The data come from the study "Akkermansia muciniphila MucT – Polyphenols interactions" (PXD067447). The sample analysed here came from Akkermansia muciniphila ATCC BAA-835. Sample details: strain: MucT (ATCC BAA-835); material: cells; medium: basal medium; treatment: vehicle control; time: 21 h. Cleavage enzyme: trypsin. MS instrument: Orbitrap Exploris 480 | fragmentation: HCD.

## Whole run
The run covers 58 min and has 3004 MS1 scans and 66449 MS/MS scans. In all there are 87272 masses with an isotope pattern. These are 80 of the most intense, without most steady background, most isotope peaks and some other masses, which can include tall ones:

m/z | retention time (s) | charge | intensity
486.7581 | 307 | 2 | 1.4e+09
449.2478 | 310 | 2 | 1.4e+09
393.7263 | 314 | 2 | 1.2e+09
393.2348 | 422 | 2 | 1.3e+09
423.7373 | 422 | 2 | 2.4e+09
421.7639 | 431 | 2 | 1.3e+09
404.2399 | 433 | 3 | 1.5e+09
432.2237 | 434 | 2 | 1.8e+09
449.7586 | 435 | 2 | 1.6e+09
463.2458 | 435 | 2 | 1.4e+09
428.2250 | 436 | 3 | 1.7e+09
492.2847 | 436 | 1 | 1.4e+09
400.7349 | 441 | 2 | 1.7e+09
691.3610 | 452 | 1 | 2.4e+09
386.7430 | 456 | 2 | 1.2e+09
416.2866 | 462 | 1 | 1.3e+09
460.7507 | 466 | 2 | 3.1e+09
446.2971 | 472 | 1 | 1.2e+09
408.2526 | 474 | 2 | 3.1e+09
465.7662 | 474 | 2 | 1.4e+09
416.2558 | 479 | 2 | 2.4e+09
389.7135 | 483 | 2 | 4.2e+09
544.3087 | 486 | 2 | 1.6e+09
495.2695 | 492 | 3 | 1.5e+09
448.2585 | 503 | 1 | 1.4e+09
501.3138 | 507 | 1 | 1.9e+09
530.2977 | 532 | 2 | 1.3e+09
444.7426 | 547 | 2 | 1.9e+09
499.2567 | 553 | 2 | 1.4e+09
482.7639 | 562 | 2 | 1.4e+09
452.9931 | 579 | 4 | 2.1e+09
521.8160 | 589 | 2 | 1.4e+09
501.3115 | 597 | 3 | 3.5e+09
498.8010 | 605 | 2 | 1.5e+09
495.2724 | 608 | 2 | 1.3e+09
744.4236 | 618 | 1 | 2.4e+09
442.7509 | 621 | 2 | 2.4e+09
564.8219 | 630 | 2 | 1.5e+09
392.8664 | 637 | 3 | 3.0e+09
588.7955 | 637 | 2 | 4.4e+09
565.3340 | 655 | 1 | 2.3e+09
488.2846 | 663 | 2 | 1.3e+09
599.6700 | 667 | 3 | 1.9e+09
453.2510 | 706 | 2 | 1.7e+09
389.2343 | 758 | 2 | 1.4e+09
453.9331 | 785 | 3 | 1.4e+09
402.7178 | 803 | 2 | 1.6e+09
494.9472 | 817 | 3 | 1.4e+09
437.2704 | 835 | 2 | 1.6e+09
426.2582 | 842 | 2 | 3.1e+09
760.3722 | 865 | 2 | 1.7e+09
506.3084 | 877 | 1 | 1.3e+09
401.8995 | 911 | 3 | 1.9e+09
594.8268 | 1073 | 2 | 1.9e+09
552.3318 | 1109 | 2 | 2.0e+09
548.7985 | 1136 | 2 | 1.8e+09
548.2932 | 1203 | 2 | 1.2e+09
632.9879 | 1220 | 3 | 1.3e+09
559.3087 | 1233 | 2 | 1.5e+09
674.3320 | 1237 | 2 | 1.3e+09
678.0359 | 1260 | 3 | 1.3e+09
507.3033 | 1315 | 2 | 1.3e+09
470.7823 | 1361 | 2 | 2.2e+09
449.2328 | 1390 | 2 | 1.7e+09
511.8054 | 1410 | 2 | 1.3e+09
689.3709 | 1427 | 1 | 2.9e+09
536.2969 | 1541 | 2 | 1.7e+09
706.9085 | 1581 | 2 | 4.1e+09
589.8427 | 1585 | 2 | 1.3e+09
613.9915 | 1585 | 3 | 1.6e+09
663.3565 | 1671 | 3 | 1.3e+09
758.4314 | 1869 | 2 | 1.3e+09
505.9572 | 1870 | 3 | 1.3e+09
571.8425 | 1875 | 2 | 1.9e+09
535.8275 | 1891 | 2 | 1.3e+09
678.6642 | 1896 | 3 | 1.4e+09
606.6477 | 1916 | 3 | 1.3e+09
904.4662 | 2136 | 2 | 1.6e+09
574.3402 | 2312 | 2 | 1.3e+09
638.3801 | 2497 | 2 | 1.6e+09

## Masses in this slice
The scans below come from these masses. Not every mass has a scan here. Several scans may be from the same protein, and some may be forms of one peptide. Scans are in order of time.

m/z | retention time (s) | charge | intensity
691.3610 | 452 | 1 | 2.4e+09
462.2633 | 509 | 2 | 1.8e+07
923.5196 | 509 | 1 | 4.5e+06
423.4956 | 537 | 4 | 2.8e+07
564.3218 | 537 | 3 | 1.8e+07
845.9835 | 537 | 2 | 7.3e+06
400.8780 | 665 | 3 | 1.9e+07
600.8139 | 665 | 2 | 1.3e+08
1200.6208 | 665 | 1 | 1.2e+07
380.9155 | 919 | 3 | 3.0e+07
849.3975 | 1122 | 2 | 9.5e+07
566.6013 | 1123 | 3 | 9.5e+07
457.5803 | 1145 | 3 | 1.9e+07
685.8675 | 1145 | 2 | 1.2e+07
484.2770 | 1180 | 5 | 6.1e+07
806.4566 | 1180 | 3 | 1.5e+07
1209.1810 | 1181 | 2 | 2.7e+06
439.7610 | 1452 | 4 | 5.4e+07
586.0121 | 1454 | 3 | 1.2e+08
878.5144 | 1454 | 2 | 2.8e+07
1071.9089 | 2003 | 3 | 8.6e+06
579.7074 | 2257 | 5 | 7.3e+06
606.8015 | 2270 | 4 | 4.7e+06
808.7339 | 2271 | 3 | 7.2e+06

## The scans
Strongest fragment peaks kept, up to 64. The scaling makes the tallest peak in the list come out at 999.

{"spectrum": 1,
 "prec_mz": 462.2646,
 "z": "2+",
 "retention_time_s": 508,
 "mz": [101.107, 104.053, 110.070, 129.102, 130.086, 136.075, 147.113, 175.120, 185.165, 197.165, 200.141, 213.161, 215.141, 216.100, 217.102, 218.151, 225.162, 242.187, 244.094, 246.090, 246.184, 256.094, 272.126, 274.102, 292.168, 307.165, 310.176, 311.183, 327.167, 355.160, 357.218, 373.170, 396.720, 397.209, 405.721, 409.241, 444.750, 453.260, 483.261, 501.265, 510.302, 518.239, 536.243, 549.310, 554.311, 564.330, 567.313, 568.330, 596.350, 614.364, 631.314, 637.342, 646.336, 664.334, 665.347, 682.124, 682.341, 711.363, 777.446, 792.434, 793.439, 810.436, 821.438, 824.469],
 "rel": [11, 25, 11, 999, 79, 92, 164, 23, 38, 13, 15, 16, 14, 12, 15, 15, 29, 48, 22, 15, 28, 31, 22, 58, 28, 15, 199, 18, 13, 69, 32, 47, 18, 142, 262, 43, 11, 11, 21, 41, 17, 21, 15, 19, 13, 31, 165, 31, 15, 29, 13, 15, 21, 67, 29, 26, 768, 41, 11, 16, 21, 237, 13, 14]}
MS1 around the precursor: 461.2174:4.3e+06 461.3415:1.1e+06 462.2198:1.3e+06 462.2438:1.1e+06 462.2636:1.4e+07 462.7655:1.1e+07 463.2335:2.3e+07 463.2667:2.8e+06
Possible peptides: {"LKDGTVYK": "confident, 99%"}
Fragment matches: imm. K 101.107 | y1-H2O 129.102 | y1-NH3 130.086 | imm. Y 136.075 | y1 147.113 | b2-NH3 225.162 | b2 242.187 | int(DGT-H2O) 256.094 | int(DGT) 274.102 | y2 310.176 | int(DGTV) 373.170 | y7-H2O^2 396.720 | b4-NH3 397.209 | y7^2 405.721 | y3 409.241 | p-H2O^2 453.260 | y5 567.313 | y6-H2O 664.334 | y6 682.341 | y7 810.436

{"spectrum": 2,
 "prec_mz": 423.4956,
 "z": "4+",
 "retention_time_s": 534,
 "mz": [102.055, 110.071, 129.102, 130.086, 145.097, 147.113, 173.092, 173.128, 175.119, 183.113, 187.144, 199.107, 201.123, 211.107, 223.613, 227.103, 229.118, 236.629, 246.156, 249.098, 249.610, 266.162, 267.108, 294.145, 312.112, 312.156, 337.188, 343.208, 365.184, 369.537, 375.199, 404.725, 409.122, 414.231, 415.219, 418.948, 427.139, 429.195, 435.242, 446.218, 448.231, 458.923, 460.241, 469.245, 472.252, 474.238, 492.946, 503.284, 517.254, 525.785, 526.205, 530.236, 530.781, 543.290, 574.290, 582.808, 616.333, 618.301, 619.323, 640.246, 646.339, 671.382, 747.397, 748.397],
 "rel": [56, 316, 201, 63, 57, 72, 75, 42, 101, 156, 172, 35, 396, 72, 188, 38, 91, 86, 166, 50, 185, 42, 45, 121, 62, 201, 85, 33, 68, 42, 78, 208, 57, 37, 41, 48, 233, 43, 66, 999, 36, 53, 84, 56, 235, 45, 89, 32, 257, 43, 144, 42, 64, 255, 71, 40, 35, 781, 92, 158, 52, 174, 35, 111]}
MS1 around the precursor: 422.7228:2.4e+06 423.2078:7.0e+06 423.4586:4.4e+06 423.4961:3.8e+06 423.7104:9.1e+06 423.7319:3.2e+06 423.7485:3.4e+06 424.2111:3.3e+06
Possible peptides: {"TIKKNPQGLAHDAAVK": "fairly confident, 90%"}
Fragment matches: imm. H 110.071 | y1-H2O 129.102 | y1-NH3 130.086 | y1 147.113 | a2 187.144 | y6-NH3^2 312.156 | y10^3 337.188 | y11^3 369.537 | b12^3 435.242 | b13^3 458.923 | y14^3 492.946 | y5 503.284

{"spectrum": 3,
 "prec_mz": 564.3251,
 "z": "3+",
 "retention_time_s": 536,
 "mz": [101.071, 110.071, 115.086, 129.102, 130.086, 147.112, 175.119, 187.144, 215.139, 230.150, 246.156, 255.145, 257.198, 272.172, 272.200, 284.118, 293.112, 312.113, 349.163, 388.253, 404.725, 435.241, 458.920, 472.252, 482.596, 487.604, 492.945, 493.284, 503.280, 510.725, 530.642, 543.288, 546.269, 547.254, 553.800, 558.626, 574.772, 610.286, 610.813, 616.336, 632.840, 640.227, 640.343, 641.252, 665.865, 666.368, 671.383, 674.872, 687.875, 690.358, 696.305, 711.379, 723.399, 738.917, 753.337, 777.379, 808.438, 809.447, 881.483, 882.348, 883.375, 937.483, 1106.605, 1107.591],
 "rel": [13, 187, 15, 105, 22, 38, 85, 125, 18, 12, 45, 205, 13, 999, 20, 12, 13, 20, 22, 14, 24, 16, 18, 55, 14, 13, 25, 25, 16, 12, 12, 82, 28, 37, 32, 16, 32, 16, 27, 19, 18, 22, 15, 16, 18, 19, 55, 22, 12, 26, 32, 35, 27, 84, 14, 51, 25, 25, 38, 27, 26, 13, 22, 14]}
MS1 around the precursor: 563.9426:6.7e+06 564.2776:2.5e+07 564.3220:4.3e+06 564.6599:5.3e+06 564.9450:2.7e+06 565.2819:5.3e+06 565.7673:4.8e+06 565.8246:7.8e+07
Same neutral mass as scan 2, in a different charge state and at about the same time. The peaks in common include scan 2's y1, y5 and y14^3.
Possible peptides: {"TIKKNPQGLAHDAAVK": "confident, 99%"}
Fragment matches: imm. Q 101.071 | imm. H 110.071 | y1-H2O 129.102 | y1-NH3 130.086 | y1 147.112 | a2 187.144 | b2 215.139 | y4 388.253 | y14^3 492.945 | y14^3 M+1 493.284 | y5 503.280 | y15^3 530.642 | y11^2 553.800 | y12^2 610.813 | y6 640.343 | y13-H2O^2 665.865 | y13-NH3^2 666.368 | y13^2 674.872 | b13^2 687.875 | y7 711.379 | b14^2 723.399 | y14^2 738.917 | y9 881.483 | y11 1106.605

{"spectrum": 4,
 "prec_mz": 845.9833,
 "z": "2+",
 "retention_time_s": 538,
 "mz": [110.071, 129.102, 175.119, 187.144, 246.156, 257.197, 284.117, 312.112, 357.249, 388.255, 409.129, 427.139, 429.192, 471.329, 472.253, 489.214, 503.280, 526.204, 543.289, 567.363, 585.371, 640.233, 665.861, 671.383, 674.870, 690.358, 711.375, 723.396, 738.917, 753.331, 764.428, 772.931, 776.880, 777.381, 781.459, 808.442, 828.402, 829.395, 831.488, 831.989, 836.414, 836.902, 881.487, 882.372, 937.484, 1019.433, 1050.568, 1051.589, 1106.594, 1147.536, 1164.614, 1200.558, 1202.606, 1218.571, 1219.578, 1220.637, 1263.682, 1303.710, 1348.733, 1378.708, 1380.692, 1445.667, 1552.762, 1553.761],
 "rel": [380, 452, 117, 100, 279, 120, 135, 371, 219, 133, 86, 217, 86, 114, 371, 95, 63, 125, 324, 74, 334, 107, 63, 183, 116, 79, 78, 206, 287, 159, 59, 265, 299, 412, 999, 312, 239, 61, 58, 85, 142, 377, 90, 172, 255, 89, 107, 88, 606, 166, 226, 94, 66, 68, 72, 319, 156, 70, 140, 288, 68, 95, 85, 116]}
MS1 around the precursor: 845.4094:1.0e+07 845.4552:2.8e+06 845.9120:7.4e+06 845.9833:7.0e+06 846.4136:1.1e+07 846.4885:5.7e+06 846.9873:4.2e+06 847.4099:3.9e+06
Same neutral mass as scan 3, at another charge and at about the same time. Recurring here: that scan's b14^2, y4, y5, y7, y9, y11, y13^2 and y14^2.
Possible peptides: {"TIKKNPQGLAHDAAVK": "confident, 99%"}
Fragment matches: imm. H 110.071 | y1-H2O 129.102 | a2 187.144 | y4 388.255 | b4 471.329 | y5 503.280 | b5-H2O 567.363 | b5 585.371 | y13-H2O^2 665.861 | y13^2 674.870 | y7 711.375 | b14^2 723.396 | y14^2 738.917 | b15^2 772.931 | y9 881.487 | y11 1106.594 | y12 1220.637 | b12 1303.710 | y13 1348.733

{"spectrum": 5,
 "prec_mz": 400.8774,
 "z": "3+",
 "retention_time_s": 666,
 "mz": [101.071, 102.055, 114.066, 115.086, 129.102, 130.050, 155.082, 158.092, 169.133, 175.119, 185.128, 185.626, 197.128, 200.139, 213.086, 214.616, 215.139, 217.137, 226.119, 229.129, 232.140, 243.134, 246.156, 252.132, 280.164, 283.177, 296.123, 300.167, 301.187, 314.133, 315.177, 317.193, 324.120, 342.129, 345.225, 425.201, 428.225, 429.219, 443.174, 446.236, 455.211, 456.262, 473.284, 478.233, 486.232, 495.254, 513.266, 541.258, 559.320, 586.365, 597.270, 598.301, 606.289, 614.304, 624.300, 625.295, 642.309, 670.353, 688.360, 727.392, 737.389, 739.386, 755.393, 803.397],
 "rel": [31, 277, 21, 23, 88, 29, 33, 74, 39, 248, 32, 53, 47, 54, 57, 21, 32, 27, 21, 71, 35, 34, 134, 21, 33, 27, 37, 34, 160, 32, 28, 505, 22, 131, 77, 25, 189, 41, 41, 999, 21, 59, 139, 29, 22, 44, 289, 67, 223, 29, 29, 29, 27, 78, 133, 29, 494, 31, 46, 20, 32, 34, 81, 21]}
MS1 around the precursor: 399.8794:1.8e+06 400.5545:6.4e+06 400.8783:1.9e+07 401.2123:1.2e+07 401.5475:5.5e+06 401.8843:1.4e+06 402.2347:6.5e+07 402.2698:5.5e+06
Possible peptides: {"KATPDELEAAR": "confident, 99%"}
Fragment matches: imm. E 102.055 | y1-NH3 158.092 | y1 175.119 | b2 200.139 | int(PD) 213.086 | y4-H2O^2 214.616 | int(EL-CO) 215.139 | y2-NH3 229.129 | int(EL) 243.134 | y2 246.156 | y5^2 280.164 | b3-H2O 283.177 | int(TPD-H2O) 296.123 | y3-NH3 300.167 | b3 301.187 | int(TPD) 314.133 | y3 317.193 | int(PDE-H2O) 324.120 | int(PDE) 342.129 | y4-H2O 428.225 | int(TPDE) 443.174 | y4 446.236 | int(PDEL) 455.211 | b5-H2O 495.254 | b5 513.266 | y5 559.320 | b6-H2O 624.300 | b6 642.309 | y6-H2O 670.353 | y6 688.360 | b7-H2O 737.389 | b7 755.393
Likely co-fragmented peptide: NKDQQIQLGR, charge 3, m/z 400.55; its peaks: y2 232.140 | y3 345.225 | y4 473.284 | b4 486.232 | y5 586.365

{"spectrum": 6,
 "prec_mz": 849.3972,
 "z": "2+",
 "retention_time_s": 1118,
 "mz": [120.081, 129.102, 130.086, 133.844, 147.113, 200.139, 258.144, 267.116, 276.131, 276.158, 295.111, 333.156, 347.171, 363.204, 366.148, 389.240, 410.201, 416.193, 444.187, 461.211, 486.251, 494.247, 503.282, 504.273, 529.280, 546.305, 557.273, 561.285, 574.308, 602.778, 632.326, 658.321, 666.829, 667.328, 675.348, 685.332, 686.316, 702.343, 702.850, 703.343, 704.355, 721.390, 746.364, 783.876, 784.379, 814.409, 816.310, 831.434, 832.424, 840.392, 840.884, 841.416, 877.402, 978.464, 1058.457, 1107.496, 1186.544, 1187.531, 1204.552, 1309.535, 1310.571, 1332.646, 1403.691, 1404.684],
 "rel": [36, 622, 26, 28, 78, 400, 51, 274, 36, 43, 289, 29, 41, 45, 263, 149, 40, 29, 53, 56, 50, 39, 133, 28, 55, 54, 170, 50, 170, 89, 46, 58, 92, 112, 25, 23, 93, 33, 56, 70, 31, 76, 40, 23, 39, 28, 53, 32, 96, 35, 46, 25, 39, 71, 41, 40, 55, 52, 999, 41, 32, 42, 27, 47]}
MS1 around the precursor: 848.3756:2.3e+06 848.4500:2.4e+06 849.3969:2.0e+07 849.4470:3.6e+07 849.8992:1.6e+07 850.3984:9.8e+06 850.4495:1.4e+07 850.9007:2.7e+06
Possible peptides: {"MYAKPETMNAGDLEK": "confident, 99%"}
Fragment matches: y1-H2O 129.102 | y1-NH3 130.086 | y1 147.113 | int(AK) 200.139 | y2-H2O 258.144 | a2 267.116 | y2 276.158 | b2 295.111 | int(YAK) 363.204 | b3 366.148 | y3 389.240 | y4-H2O 486.251 | b4 494.247 | y4 504.273 | y5 561.285 | y11^2 602.778 | y6 632.326 | y12-NH3^2 658.321 | y12^2 666.829 | y12^2 M+1 667.328 | y13^2 702.343 | y13^2 M+1 702.850 | y7 746.364 | y14^2 783.876 | y14^2 M+1 784.379 | p-H2O^2 840.392 | p-NH3^2 840.884 | y8 877.402 | y9 978.464 | y10 1107.496 | y11-H2O 1186.544 | y11-NH3 1187.531 | y11 1204.552 | b12 1309.535 | y12 1332.646 | y13 1403.691

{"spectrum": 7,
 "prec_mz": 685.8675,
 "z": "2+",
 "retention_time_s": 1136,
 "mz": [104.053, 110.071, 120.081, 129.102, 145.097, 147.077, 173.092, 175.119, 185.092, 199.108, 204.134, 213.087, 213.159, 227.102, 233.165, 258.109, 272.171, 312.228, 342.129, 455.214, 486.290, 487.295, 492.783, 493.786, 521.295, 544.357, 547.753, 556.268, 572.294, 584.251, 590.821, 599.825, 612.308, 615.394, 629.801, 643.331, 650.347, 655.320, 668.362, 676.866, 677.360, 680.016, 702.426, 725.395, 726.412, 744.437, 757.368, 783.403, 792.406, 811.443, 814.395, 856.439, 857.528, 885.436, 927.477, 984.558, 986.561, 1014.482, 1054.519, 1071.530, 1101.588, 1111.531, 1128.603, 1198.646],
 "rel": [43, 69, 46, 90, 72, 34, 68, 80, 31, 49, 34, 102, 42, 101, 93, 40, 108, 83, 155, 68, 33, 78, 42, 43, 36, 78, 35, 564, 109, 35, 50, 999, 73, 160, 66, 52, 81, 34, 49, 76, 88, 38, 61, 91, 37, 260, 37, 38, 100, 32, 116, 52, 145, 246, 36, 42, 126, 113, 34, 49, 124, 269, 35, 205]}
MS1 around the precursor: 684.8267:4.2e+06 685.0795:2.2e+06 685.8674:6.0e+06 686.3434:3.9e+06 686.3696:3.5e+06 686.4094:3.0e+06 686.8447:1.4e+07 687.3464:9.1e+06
Possible peptides: {"ATPDELEAARIGK": "confident, 99%"}
Fragment matches: y1-H2O 129.102 | a2 145.097 | b2 173.092 | int(PD-CO) 185.092 | int(TP) 199.108 | y2 204.134 | int(PD) 213.087 | int(PDE) 342.129 | int(PDEL) 455.214 | y9^2 493.786 | y5 544.357 | y11-H2O^2 590.821 | y11^2 599.825 | y6 615.394 | y12^2 650.347 | p-H2O^2 676.866 | p-NH3^2 677.360 | y7 744.437 | y8 857.528 | y9 986.561 | b10 1054.519 | y10 1101.588 | y11 1198.646
Likely co-fragmented peptide: IFPEAGNAPHYR, charge 2, m/z 686.35; its peaks: y1 175.119 | y4 572.294 | y5 643.331 | y7 814.395 | y8 885.436 | y9 1014.482 | y10 1111.531

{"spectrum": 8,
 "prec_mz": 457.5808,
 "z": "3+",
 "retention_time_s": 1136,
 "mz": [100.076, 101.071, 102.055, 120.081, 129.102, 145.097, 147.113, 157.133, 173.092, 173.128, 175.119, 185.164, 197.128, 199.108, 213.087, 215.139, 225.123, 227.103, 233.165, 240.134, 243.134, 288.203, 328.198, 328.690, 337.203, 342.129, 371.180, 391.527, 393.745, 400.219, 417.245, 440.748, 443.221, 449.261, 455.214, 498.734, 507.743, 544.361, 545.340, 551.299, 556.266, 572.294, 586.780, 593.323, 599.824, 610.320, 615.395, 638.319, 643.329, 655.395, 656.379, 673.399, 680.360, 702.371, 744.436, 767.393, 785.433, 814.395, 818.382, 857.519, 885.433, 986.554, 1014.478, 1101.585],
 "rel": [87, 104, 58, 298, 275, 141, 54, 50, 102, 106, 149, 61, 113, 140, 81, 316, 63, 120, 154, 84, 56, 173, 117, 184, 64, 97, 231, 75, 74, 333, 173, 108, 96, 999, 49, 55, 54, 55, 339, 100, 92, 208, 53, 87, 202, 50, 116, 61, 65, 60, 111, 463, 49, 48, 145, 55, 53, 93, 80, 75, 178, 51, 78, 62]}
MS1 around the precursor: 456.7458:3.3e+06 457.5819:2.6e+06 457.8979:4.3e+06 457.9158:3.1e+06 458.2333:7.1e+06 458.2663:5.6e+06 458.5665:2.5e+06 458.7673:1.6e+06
Same neutral mass as scan 7, at another charge and at about the same time. Shared peaks include scan 7's b2, y5, y6, y7, y8, y9, y10 and y11^2.
Possible peptides: {"ATPDELEAARIGK": "fairly confident, 90%"}
Fragment matches: imm. E 102.055 | y1-H2O 129.102 | a2 145.097 | y1 147.113 | b2 173.092 | y11^3 400.219 | y5 544.361 | y10^2 551.299 | y11^2 599.824 | y6 615.395 | y7 744.436 | y8 857.519 | y9 986.554 | y10 1101.585
Likely co-fragmented peptide: IFPEAGNAPHYR, charge 3, m/z 457.90; its peaks: y1 175.119 | y4 572.294 | y5 643.329 | y7 814.395 | y8 885.433 | y9 1014.478

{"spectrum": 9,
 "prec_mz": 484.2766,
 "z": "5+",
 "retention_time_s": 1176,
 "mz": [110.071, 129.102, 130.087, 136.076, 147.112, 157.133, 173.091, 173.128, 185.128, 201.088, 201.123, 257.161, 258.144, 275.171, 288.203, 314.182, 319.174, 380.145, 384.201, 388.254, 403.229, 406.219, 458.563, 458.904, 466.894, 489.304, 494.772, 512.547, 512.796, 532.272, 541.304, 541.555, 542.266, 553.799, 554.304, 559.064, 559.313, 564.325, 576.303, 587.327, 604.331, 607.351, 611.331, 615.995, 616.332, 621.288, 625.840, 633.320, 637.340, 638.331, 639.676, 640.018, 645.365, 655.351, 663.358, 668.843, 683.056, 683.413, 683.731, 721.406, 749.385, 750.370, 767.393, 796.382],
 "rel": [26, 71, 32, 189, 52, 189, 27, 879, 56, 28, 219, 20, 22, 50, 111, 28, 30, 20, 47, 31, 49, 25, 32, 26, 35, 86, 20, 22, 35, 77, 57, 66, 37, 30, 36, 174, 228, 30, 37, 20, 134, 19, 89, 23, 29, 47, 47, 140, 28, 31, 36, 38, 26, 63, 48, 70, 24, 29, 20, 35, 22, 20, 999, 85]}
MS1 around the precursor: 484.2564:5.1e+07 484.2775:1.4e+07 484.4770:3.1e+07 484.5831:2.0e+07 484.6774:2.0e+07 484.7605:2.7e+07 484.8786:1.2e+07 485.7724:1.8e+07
Compared with scan 3, the neutral mass is about 726.39 Da heavier. The peaks in common include that scan's y1, y4 and y11^2.
Possible peptides: {"ALADLDKTIKKNPQGLAHDAAVK": "fairly confident, 90%"}
Fragment matches: imm. H 110.071 | y1-H2O 129.102 | y1-NH3 130.087 | y1 147.112 | a2 157.133 | b2 185.128 | y4 388.254 | y11^2 553.799 | y11^2 M+1 554.304 | y16^3 564.325 | y18^3 645.365 | y19^3 683.056 | y20^3 721.406
Likely co-fragmented peptide: NDGRVIYTEDLR, charge 3, m/z 484.25; its peaks: y2 288.203 | y3 403.229 | y4 532.272 | b5 542.266 | y5 633.320 | b6 655.351 | y6 796.382

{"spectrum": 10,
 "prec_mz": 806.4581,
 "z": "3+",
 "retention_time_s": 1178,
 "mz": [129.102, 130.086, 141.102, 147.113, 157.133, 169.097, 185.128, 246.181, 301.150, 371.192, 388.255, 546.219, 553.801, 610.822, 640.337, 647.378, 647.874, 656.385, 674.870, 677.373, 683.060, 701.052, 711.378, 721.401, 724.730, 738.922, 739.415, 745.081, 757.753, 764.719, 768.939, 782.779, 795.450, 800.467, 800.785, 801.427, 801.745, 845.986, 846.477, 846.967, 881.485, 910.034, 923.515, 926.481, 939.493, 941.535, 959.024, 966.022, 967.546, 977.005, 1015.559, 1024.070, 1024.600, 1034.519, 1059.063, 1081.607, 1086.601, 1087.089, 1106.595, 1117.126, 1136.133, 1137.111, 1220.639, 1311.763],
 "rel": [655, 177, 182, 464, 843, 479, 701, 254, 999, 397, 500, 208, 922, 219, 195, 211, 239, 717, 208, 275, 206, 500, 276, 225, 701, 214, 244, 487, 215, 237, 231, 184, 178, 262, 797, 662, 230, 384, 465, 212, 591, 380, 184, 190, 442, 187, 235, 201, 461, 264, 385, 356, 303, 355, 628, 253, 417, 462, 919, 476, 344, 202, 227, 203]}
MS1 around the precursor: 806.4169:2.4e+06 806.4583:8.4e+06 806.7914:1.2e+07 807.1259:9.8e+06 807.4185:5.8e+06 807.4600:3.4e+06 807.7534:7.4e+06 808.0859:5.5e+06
Same neutral mass as scan 9, at another charge and at about the same time. Recurring here: scan 9's b2, y1, y4, y11^2 and y20^3.
Possible peptides: {"ALADLDKTIKKNPQGLAHDAAVK": "confident, 99%"}
Fragment matches: y1-H2O 129.102 | y1-NH3 130.086 | y1 147.113 | a2 157.133 | b2 185.128 | y2 246.181 | b4 371.192 | y4 388.255 | y11^2 553.801 | y12^2 610.822 | y6 640.337 | b12-H2O^2 647.378 | b12-NH3^2 647.874 | b12^2 656.385 | y13^2 674.870 | y7 711.378 | y20^3 721.401 | y14^2 738.922 | y21^3 745.081 | b14^2 768.939 | y22^3 782.779 | y15^2 795.450 | p-NH3^3 800.785 | y16^2 845.986 | y9 881.485 | y17^2 910.034 | b9-H2O 923.515 | b9 941.535 | y18-NH3^2 959.024 | y18^2 967.546 | b19^2 1015.559 | y20^2 1081.607 | b21^2 1086.601 | y11 1106.595 | y21^2 1117.126 | b22^2 1136.133 | y12 1220.639 | b12 1311.763

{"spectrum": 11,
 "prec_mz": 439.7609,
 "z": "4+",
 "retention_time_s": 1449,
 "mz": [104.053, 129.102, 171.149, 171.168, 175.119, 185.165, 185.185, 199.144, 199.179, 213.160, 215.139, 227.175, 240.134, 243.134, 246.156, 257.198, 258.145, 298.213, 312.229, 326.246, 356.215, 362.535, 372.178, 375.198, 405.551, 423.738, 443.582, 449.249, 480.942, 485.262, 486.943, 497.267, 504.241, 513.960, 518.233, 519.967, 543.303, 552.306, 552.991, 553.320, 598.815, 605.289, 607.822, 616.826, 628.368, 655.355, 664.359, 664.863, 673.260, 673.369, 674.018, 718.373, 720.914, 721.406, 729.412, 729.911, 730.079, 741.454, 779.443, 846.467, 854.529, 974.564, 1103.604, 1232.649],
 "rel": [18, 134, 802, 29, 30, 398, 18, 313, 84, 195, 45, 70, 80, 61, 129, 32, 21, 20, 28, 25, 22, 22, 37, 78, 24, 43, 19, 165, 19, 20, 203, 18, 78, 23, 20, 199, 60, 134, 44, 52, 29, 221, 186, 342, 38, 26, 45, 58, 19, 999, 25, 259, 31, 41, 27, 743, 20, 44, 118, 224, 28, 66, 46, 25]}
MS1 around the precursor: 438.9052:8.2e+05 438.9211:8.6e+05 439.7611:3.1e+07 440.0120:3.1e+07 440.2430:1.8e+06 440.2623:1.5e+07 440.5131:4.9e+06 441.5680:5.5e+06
Possible peptides: {"VVVLLEEKKLTEEAR": "confident, 99%"}
Fragment matches: a2 171.149 | y1 175.119 | int(VL-CO) 185.165 | b2 199.144 | int(LL-CO) 199.179 | int(VL) 213.160 | int(LT) 215.139 | int(LL) 227.175 | int(EK-H2O) 240.134 | int(LE) 243.134 | y2 246.156 | int(KK) 257.198 | int(EK) 258.145 | b3 298.213 | int(VVL) 312.229 | int(VLL) 326.246 | int(LLE) 356.215 | int(LEE) 372.178 | y3 375.198 | y7^2 423.738 | y11^3 449.249 | int(LLEE) 485.262 | y12^3 486.943 | y4 504.241 | y13^3 519.967 | y9-H2O^2 543.303 | y9^2 552.306 | y14^3 552.991 | y14^3 M+1 553.320 | y5 605.289 | y10-H2O^2 607.822 | y10^2 616.826 | y11-H2O^2 664.359 | y11-H2O^2 M+1 664.863 | y11^2 673.369 | y6 718.373 | y12^2 729.911 | y13^2 779.443 | y7 846.467 | y8 974.564 | y9 1103.604 | y10 1232.649

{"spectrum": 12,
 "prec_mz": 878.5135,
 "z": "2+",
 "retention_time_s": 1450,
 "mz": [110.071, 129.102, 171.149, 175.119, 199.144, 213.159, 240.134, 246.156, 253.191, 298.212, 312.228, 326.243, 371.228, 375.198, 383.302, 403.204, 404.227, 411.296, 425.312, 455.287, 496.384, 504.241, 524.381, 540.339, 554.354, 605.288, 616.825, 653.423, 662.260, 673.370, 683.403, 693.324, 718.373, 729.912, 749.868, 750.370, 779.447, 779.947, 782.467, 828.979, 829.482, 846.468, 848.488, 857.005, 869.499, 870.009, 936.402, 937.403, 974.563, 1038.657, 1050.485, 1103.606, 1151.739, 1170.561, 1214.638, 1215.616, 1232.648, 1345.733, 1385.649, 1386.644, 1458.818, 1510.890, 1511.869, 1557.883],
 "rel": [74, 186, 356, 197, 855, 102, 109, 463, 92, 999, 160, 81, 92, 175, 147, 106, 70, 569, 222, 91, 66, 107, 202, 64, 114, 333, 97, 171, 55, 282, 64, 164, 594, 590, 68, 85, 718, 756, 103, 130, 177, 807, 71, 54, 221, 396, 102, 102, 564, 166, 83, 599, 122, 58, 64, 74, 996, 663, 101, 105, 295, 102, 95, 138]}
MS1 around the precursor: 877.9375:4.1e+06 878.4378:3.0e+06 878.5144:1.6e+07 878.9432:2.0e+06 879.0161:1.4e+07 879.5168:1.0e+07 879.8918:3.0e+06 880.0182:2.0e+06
The same neutral mass as scan 11, at another charge and at about the same time. Shared peaks include scan 11's y7, y8, y9, y10, y10^2, y11^2, y12^2 and y13^2.
Possible peptides: {"VVVLLEEKKLTEEAR": "confident, 99%"}
Fragment matches: a2 171.149 | y1 175.119 | b2 199.144 | int(VL) 213.159 | y2 246.156 | b3 298.212 | int(VVL) 312.228 | int(VLL) 326.243 | y3 375.198 | a4 383.302 | b4 411.296 | int(VVLL) 425.312 | int(VLLE) 455.287 | a5 496.384 | y4 504.241 | b5 524.381 | y5 605.288 | y10^2 616.825 | b6 653.423 | y11^2 673.370 | y6 718.373 | y12^2 729.912 | y13^2 779.447 | y13^2 M+1 779.947 | b7 782.467 | y14^2 828.979 | y14^2 M+1 829.482 | y7 846.468 | p-NH3^2 870.009 | y8 974.563 | b9 1038.657 | y9 1103.606 | b10 1151.739 | y10-H2O 1214.638 | y10-NH3 1215.616 | y10 1232.648 | y11 1345.733 | y12 1458.818 | y13 1557.883

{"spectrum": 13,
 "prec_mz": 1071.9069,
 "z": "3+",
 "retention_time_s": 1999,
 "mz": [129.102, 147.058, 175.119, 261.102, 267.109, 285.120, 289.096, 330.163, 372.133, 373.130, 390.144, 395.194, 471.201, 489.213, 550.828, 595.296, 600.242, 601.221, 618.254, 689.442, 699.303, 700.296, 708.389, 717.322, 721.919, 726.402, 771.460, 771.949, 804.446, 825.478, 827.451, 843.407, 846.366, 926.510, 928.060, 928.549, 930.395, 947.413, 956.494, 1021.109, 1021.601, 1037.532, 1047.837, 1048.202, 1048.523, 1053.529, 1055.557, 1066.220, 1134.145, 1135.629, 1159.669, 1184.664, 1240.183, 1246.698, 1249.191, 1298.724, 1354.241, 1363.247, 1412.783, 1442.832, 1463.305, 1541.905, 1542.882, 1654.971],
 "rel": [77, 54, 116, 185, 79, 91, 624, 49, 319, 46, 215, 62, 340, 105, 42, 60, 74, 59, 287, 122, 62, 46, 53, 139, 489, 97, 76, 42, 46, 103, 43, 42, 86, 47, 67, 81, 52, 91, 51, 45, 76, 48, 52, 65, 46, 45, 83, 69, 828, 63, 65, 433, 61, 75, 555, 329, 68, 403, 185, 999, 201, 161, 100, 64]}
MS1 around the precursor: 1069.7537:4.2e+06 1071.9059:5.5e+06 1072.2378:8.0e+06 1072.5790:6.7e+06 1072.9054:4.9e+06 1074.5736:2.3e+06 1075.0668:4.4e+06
Possible peptides: {"NC(+71.04)TVEVETPESVSLLVPVSGGIKDSVTVKR": "leaning, 75%", "none of these": "doubtful, 25%"}
Fragment matches: y1 175.119 | a2 261.102 | b2 289.096 | int(TVE) 330.163 | b3-H2O 372.133 | b3 390.144 | b4-H2O 471.201 | b4 489.213 | b5-H2O 600.242 | b5-NH3 601.221 | b5 618.254 | y6 689.442 | b6-H2O 699.303 | b6-NH3 700.296 | b6 717.322 | y14^2 721.919 | y15^2 771.460 | y7 804.446 | b7 846.366 | y18^2 928.060 | b8-NH3 930.395 | b8 947.413 | y20^2 1021.109 | p-NH3^3 1066.220 | y22^2 1134.145 | y11 1159.669 | y23^2 1184.664 | y24-H2O^2 1240.183 | y12 1246.698 | y24^2 1249.191 | y25^2 1298.724 | y26-H2O^2 1354.241 | y26^2 1363.247 | y27^2 1412.783 | y14 1442.832 | y28^2 1463.305 | y15 1541.905 | y16 1654.971

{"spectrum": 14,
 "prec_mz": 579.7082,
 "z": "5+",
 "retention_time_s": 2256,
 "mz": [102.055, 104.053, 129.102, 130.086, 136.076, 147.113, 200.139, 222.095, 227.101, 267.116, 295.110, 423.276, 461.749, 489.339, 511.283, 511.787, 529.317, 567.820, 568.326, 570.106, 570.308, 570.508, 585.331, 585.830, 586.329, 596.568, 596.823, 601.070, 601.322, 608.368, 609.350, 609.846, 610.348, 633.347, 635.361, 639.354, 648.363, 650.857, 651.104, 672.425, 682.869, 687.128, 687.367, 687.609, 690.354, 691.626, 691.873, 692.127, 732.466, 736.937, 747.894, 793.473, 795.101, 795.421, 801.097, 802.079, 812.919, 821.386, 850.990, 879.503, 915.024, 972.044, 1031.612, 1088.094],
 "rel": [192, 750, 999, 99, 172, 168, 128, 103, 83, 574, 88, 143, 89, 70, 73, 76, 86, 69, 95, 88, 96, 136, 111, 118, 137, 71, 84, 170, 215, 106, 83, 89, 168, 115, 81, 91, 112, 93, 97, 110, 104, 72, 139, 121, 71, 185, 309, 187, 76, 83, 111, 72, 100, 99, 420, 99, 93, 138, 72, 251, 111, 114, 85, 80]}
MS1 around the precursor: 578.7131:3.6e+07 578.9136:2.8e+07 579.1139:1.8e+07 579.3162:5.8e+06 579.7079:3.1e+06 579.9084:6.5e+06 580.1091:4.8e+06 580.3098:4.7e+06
Possible peptides: {"MYAKPETMNAGDLEKALADLDKTIKK": "confident, 99%"}
Fragment matches: imm. E 102.055 | imm. M 104.053 | y1-H2O 129.102 | y1-NH3 130.086 | imm. Y 136.076 | y1 147.113 | int(AK) 200.139 | int(PE) 227.101 | a2 267.116 | b2 295.110 | y7^2 423.276 | y4 489.339 | y14^3 529.317 | y11^2 608.368 | y17^3 610.348 | y18^3 648.363 | y12^2 672.425 | y6 732.466 | y13^2 736.937 | y14^2 793.473 | y22^3 801.097 | b7 821.386 | y15^2 850.990 | y16^2 879.503 | y17^2 915.024 | y18^2 972.044 | y9 1031.612 | y20^2 1088.094

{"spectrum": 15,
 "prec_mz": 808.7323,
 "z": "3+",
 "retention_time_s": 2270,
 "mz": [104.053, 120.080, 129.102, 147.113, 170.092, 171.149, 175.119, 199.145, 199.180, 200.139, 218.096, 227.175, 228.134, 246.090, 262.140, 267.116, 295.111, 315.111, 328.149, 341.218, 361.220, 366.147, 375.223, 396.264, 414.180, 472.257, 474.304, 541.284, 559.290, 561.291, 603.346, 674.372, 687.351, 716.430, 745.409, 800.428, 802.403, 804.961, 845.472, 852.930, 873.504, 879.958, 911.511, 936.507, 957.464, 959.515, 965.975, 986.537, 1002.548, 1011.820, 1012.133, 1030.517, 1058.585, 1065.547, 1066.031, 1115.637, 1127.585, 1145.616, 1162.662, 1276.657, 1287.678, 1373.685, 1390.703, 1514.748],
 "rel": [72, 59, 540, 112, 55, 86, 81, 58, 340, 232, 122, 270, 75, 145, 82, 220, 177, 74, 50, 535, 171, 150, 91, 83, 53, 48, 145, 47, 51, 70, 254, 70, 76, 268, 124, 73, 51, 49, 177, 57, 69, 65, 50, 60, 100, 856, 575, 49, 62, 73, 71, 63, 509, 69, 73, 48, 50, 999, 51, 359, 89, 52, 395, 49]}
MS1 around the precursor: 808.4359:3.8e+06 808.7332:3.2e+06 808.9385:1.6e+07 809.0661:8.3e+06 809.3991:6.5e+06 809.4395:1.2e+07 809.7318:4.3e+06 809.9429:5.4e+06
Compared with scan 14, the neutral mass is about 470.33 Da lighter. Recurring here: scan 14's b2 and y1. Shifted by that mass, divided by the ion's charge: scan 14's y6 to 262.140 (y2 here), y9 to 561.291 (y5 here), y20^2 to 852.930 (y16^2 here).
Possible peptides: {"MYAKPETMNAGDLEKALADLDK": "confident, 99%"}
Fragment matches: imm. M 104.053 | y1-H2O 129.102 | y1 147.113 | y2 262.140 | a2 267.116 | b2 295.111 | int(PET) 328.149 | b3 366.147 | y3 375.223 | y5 561.291 | y6 674.372 | y7 745.409 | y15^2 802.403 | y16^2 852.930 | y8 873.504 | y18-NH3^2 957.464 | y18^2 965.975 | y9 1002.548 | y20^2 1065.547 | y10 1115.637 | y12 1287.678
Likely co-fragmented peptide: LLNMSVNEIELSVR, charge 2, m/z 808.94; its peaks: y1 175.119 | b2 227.175 | b3 341.218 | y3 361.220 | b4 472.257 | y4 474.304 | b5 559.290 | y5 603.346 | y6 716.430 | y7 845.472 | y8 959.515 | y9 1058.585 | y10 1145.616 | y11 1276.657 | y12 1390.703

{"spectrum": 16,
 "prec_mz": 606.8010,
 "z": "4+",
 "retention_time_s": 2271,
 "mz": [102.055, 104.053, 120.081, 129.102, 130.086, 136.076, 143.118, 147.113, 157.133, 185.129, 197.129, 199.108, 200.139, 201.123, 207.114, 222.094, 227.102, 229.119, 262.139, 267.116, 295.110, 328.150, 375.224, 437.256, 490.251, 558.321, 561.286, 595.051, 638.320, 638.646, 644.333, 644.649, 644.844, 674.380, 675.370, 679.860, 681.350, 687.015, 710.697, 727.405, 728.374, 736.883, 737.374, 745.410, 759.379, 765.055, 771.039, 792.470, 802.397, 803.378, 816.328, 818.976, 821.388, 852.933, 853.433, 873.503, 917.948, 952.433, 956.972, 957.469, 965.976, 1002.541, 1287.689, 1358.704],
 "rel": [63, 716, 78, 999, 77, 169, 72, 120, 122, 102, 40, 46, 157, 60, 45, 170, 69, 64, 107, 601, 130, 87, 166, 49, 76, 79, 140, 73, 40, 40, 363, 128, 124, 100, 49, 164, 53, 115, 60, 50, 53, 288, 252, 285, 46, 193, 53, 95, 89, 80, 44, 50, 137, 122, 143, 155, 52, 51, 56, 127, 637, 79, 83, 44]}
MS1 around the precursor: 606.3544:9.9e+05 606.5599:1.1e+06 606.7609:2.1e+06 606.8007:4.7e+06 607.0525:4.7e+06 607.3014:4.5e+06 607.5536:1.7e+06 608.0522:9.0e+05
The same neutral mass as scan 15, at another charge and at about the same time. Recurring here: that scan's y6, y7, y8, y9, y12, y15^2, y16^2 and y18^2.
Possible peptides: {"MYAKPETMNAGDLEKALADLDK": "confident, 99%"}
Fragment matches: imm. E 102.055 | imm. M 104.053 | y1-H2O 129.102 | y1-NH3 130.086 | imm. Y 136.076 | y1 147.113 | int(AL-CO) 157.133 | int(AL) 185.129 | int(PE-CO) 199.108 | int(AK) 200.139 | int(DL-CO) 201.123 | int(PE) 227.102 | int(DL) 229.119 | y2 262.139 | a2 267.116 | b2 295.110 | int(PET) 328.150 | y3 375.224 | y8^2 437.256 | y4 490.251 | y10^2 558.321 | y5 561.286 | y12^2 644.333 | y6 674.380 | y13^2 679.860 | y19^3 687.015 | y20^3 710.697 | y7-H2O 727.405 | y7-NH3 728.374 | y14^2 736.883 | y7 745.410 | y21^3 765.055 | y15^2 802.397 | b7-H2O 803.378 | b7 821.388 | y16^2 852.933 | y16^2 M+1 853.433 | y8 873.503 | b8 952.433 | y18-H2O^2 956.972 | y18-NH3^2 957.469 | y18^2 965.976 | y9 1002.541 | y12 1287.689 | y13 1358.704

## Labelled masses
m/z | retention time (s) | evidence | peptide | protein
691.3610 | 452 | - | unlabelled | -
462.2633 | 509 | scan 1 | LKDGTVYK | Uncharacterized protein (B2UL22)
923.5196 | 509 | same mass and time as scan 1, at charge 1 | LKDGTVYK | Uncharacterized protein (B2UL22)
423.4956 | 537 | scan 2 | TIKKNPQGLAHDAAVK | Uncharacterized protein (B2UL22)
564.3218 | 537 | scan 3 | TIKKNPQGLAHDAAVK | Uncharacterized protein (B2UL22)
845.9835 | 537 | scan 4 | TIKKNPQGLAHDAAVK | Uncharacterized protein (B2UL22)
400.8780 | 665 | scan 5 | KATPDELEAAR | Uncharacterized protein (B2UL22)
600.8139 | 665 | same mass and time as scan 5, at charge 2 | KATPDELEAAR | Uncharacterized protein (B2UL22)
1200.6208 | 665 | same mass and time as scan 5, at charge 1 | KATPDELEAAR | Uncharacterized protein (B2UL22)
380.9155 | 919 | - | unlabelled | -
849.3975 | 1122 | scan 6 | MYAKPETMNAGDLEK | Uncharacterized protein (B2UL22)
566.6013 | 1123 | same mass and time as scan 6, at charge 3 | MYAKPETMNAGDLEK | Uncharacterized protein (B2UL22)
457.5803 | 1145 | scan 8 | ATPDELEAARIGK | Uncharacterized protein (B2UL22)
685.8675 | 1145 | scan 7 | ATPDELEAARIGK | Uncharacterized protein (B2UL22)
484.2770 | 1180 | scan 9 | ALADLDKTIKKNPQGLAHDAAVK | Uncharacterized protein (B2UL22)
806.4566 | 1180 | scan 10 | ALADLDKTIKKNPQGLAHDAAVK | Uncharacterized protein (B2UL22)
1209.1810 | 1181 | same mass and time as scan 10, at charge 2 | ALADLDKTIKKNPQGLAHDAAVK | Uncharacterized protein (B2UL22)
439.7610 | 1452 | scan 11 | VVVLLEEKKLTEEAR | Uncharacterized protein (B2UL22)
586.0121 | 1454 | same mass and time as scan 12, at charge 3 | VVVLLEEKKLTEEAR | Uncharacterized protein (B2UL22)
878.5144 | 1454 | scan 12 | VVVLLEEKKLTEEAR | Uncharacterized protein (B2UL22)
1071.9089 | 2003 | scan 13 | NC(+71.04)TVEVETPESVSLLVPVSGGIKDSVTVKR (uncertain) | Uncharacterized protein (B2UL22), if the peptide is right
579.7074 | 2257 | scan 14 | MYAKPETMNAGDLEKALADLDKTIKK | Uncharacterized protein (B2UL22)
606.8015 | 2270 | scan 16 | MYAKPETMNAGDLEKALADLDK | Uncharacterized protein (B2UL22)
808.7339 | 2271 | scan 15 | MYAKPETMNAGDLEKALADLDK | Uncharacterized protein (B2UL22)

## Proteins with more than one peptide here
- Scans 1, 2, 3, 4, 5, 6, 7, 8, 9, 10, 11, 12, 14, 15 and 16: 9 peptides of Uncharacterized protein (Amuc_1473, B2UL22). These scans cover residues 23-30, 68-119 and 124-138 of its 408 residues. Scan 13 may belong here too.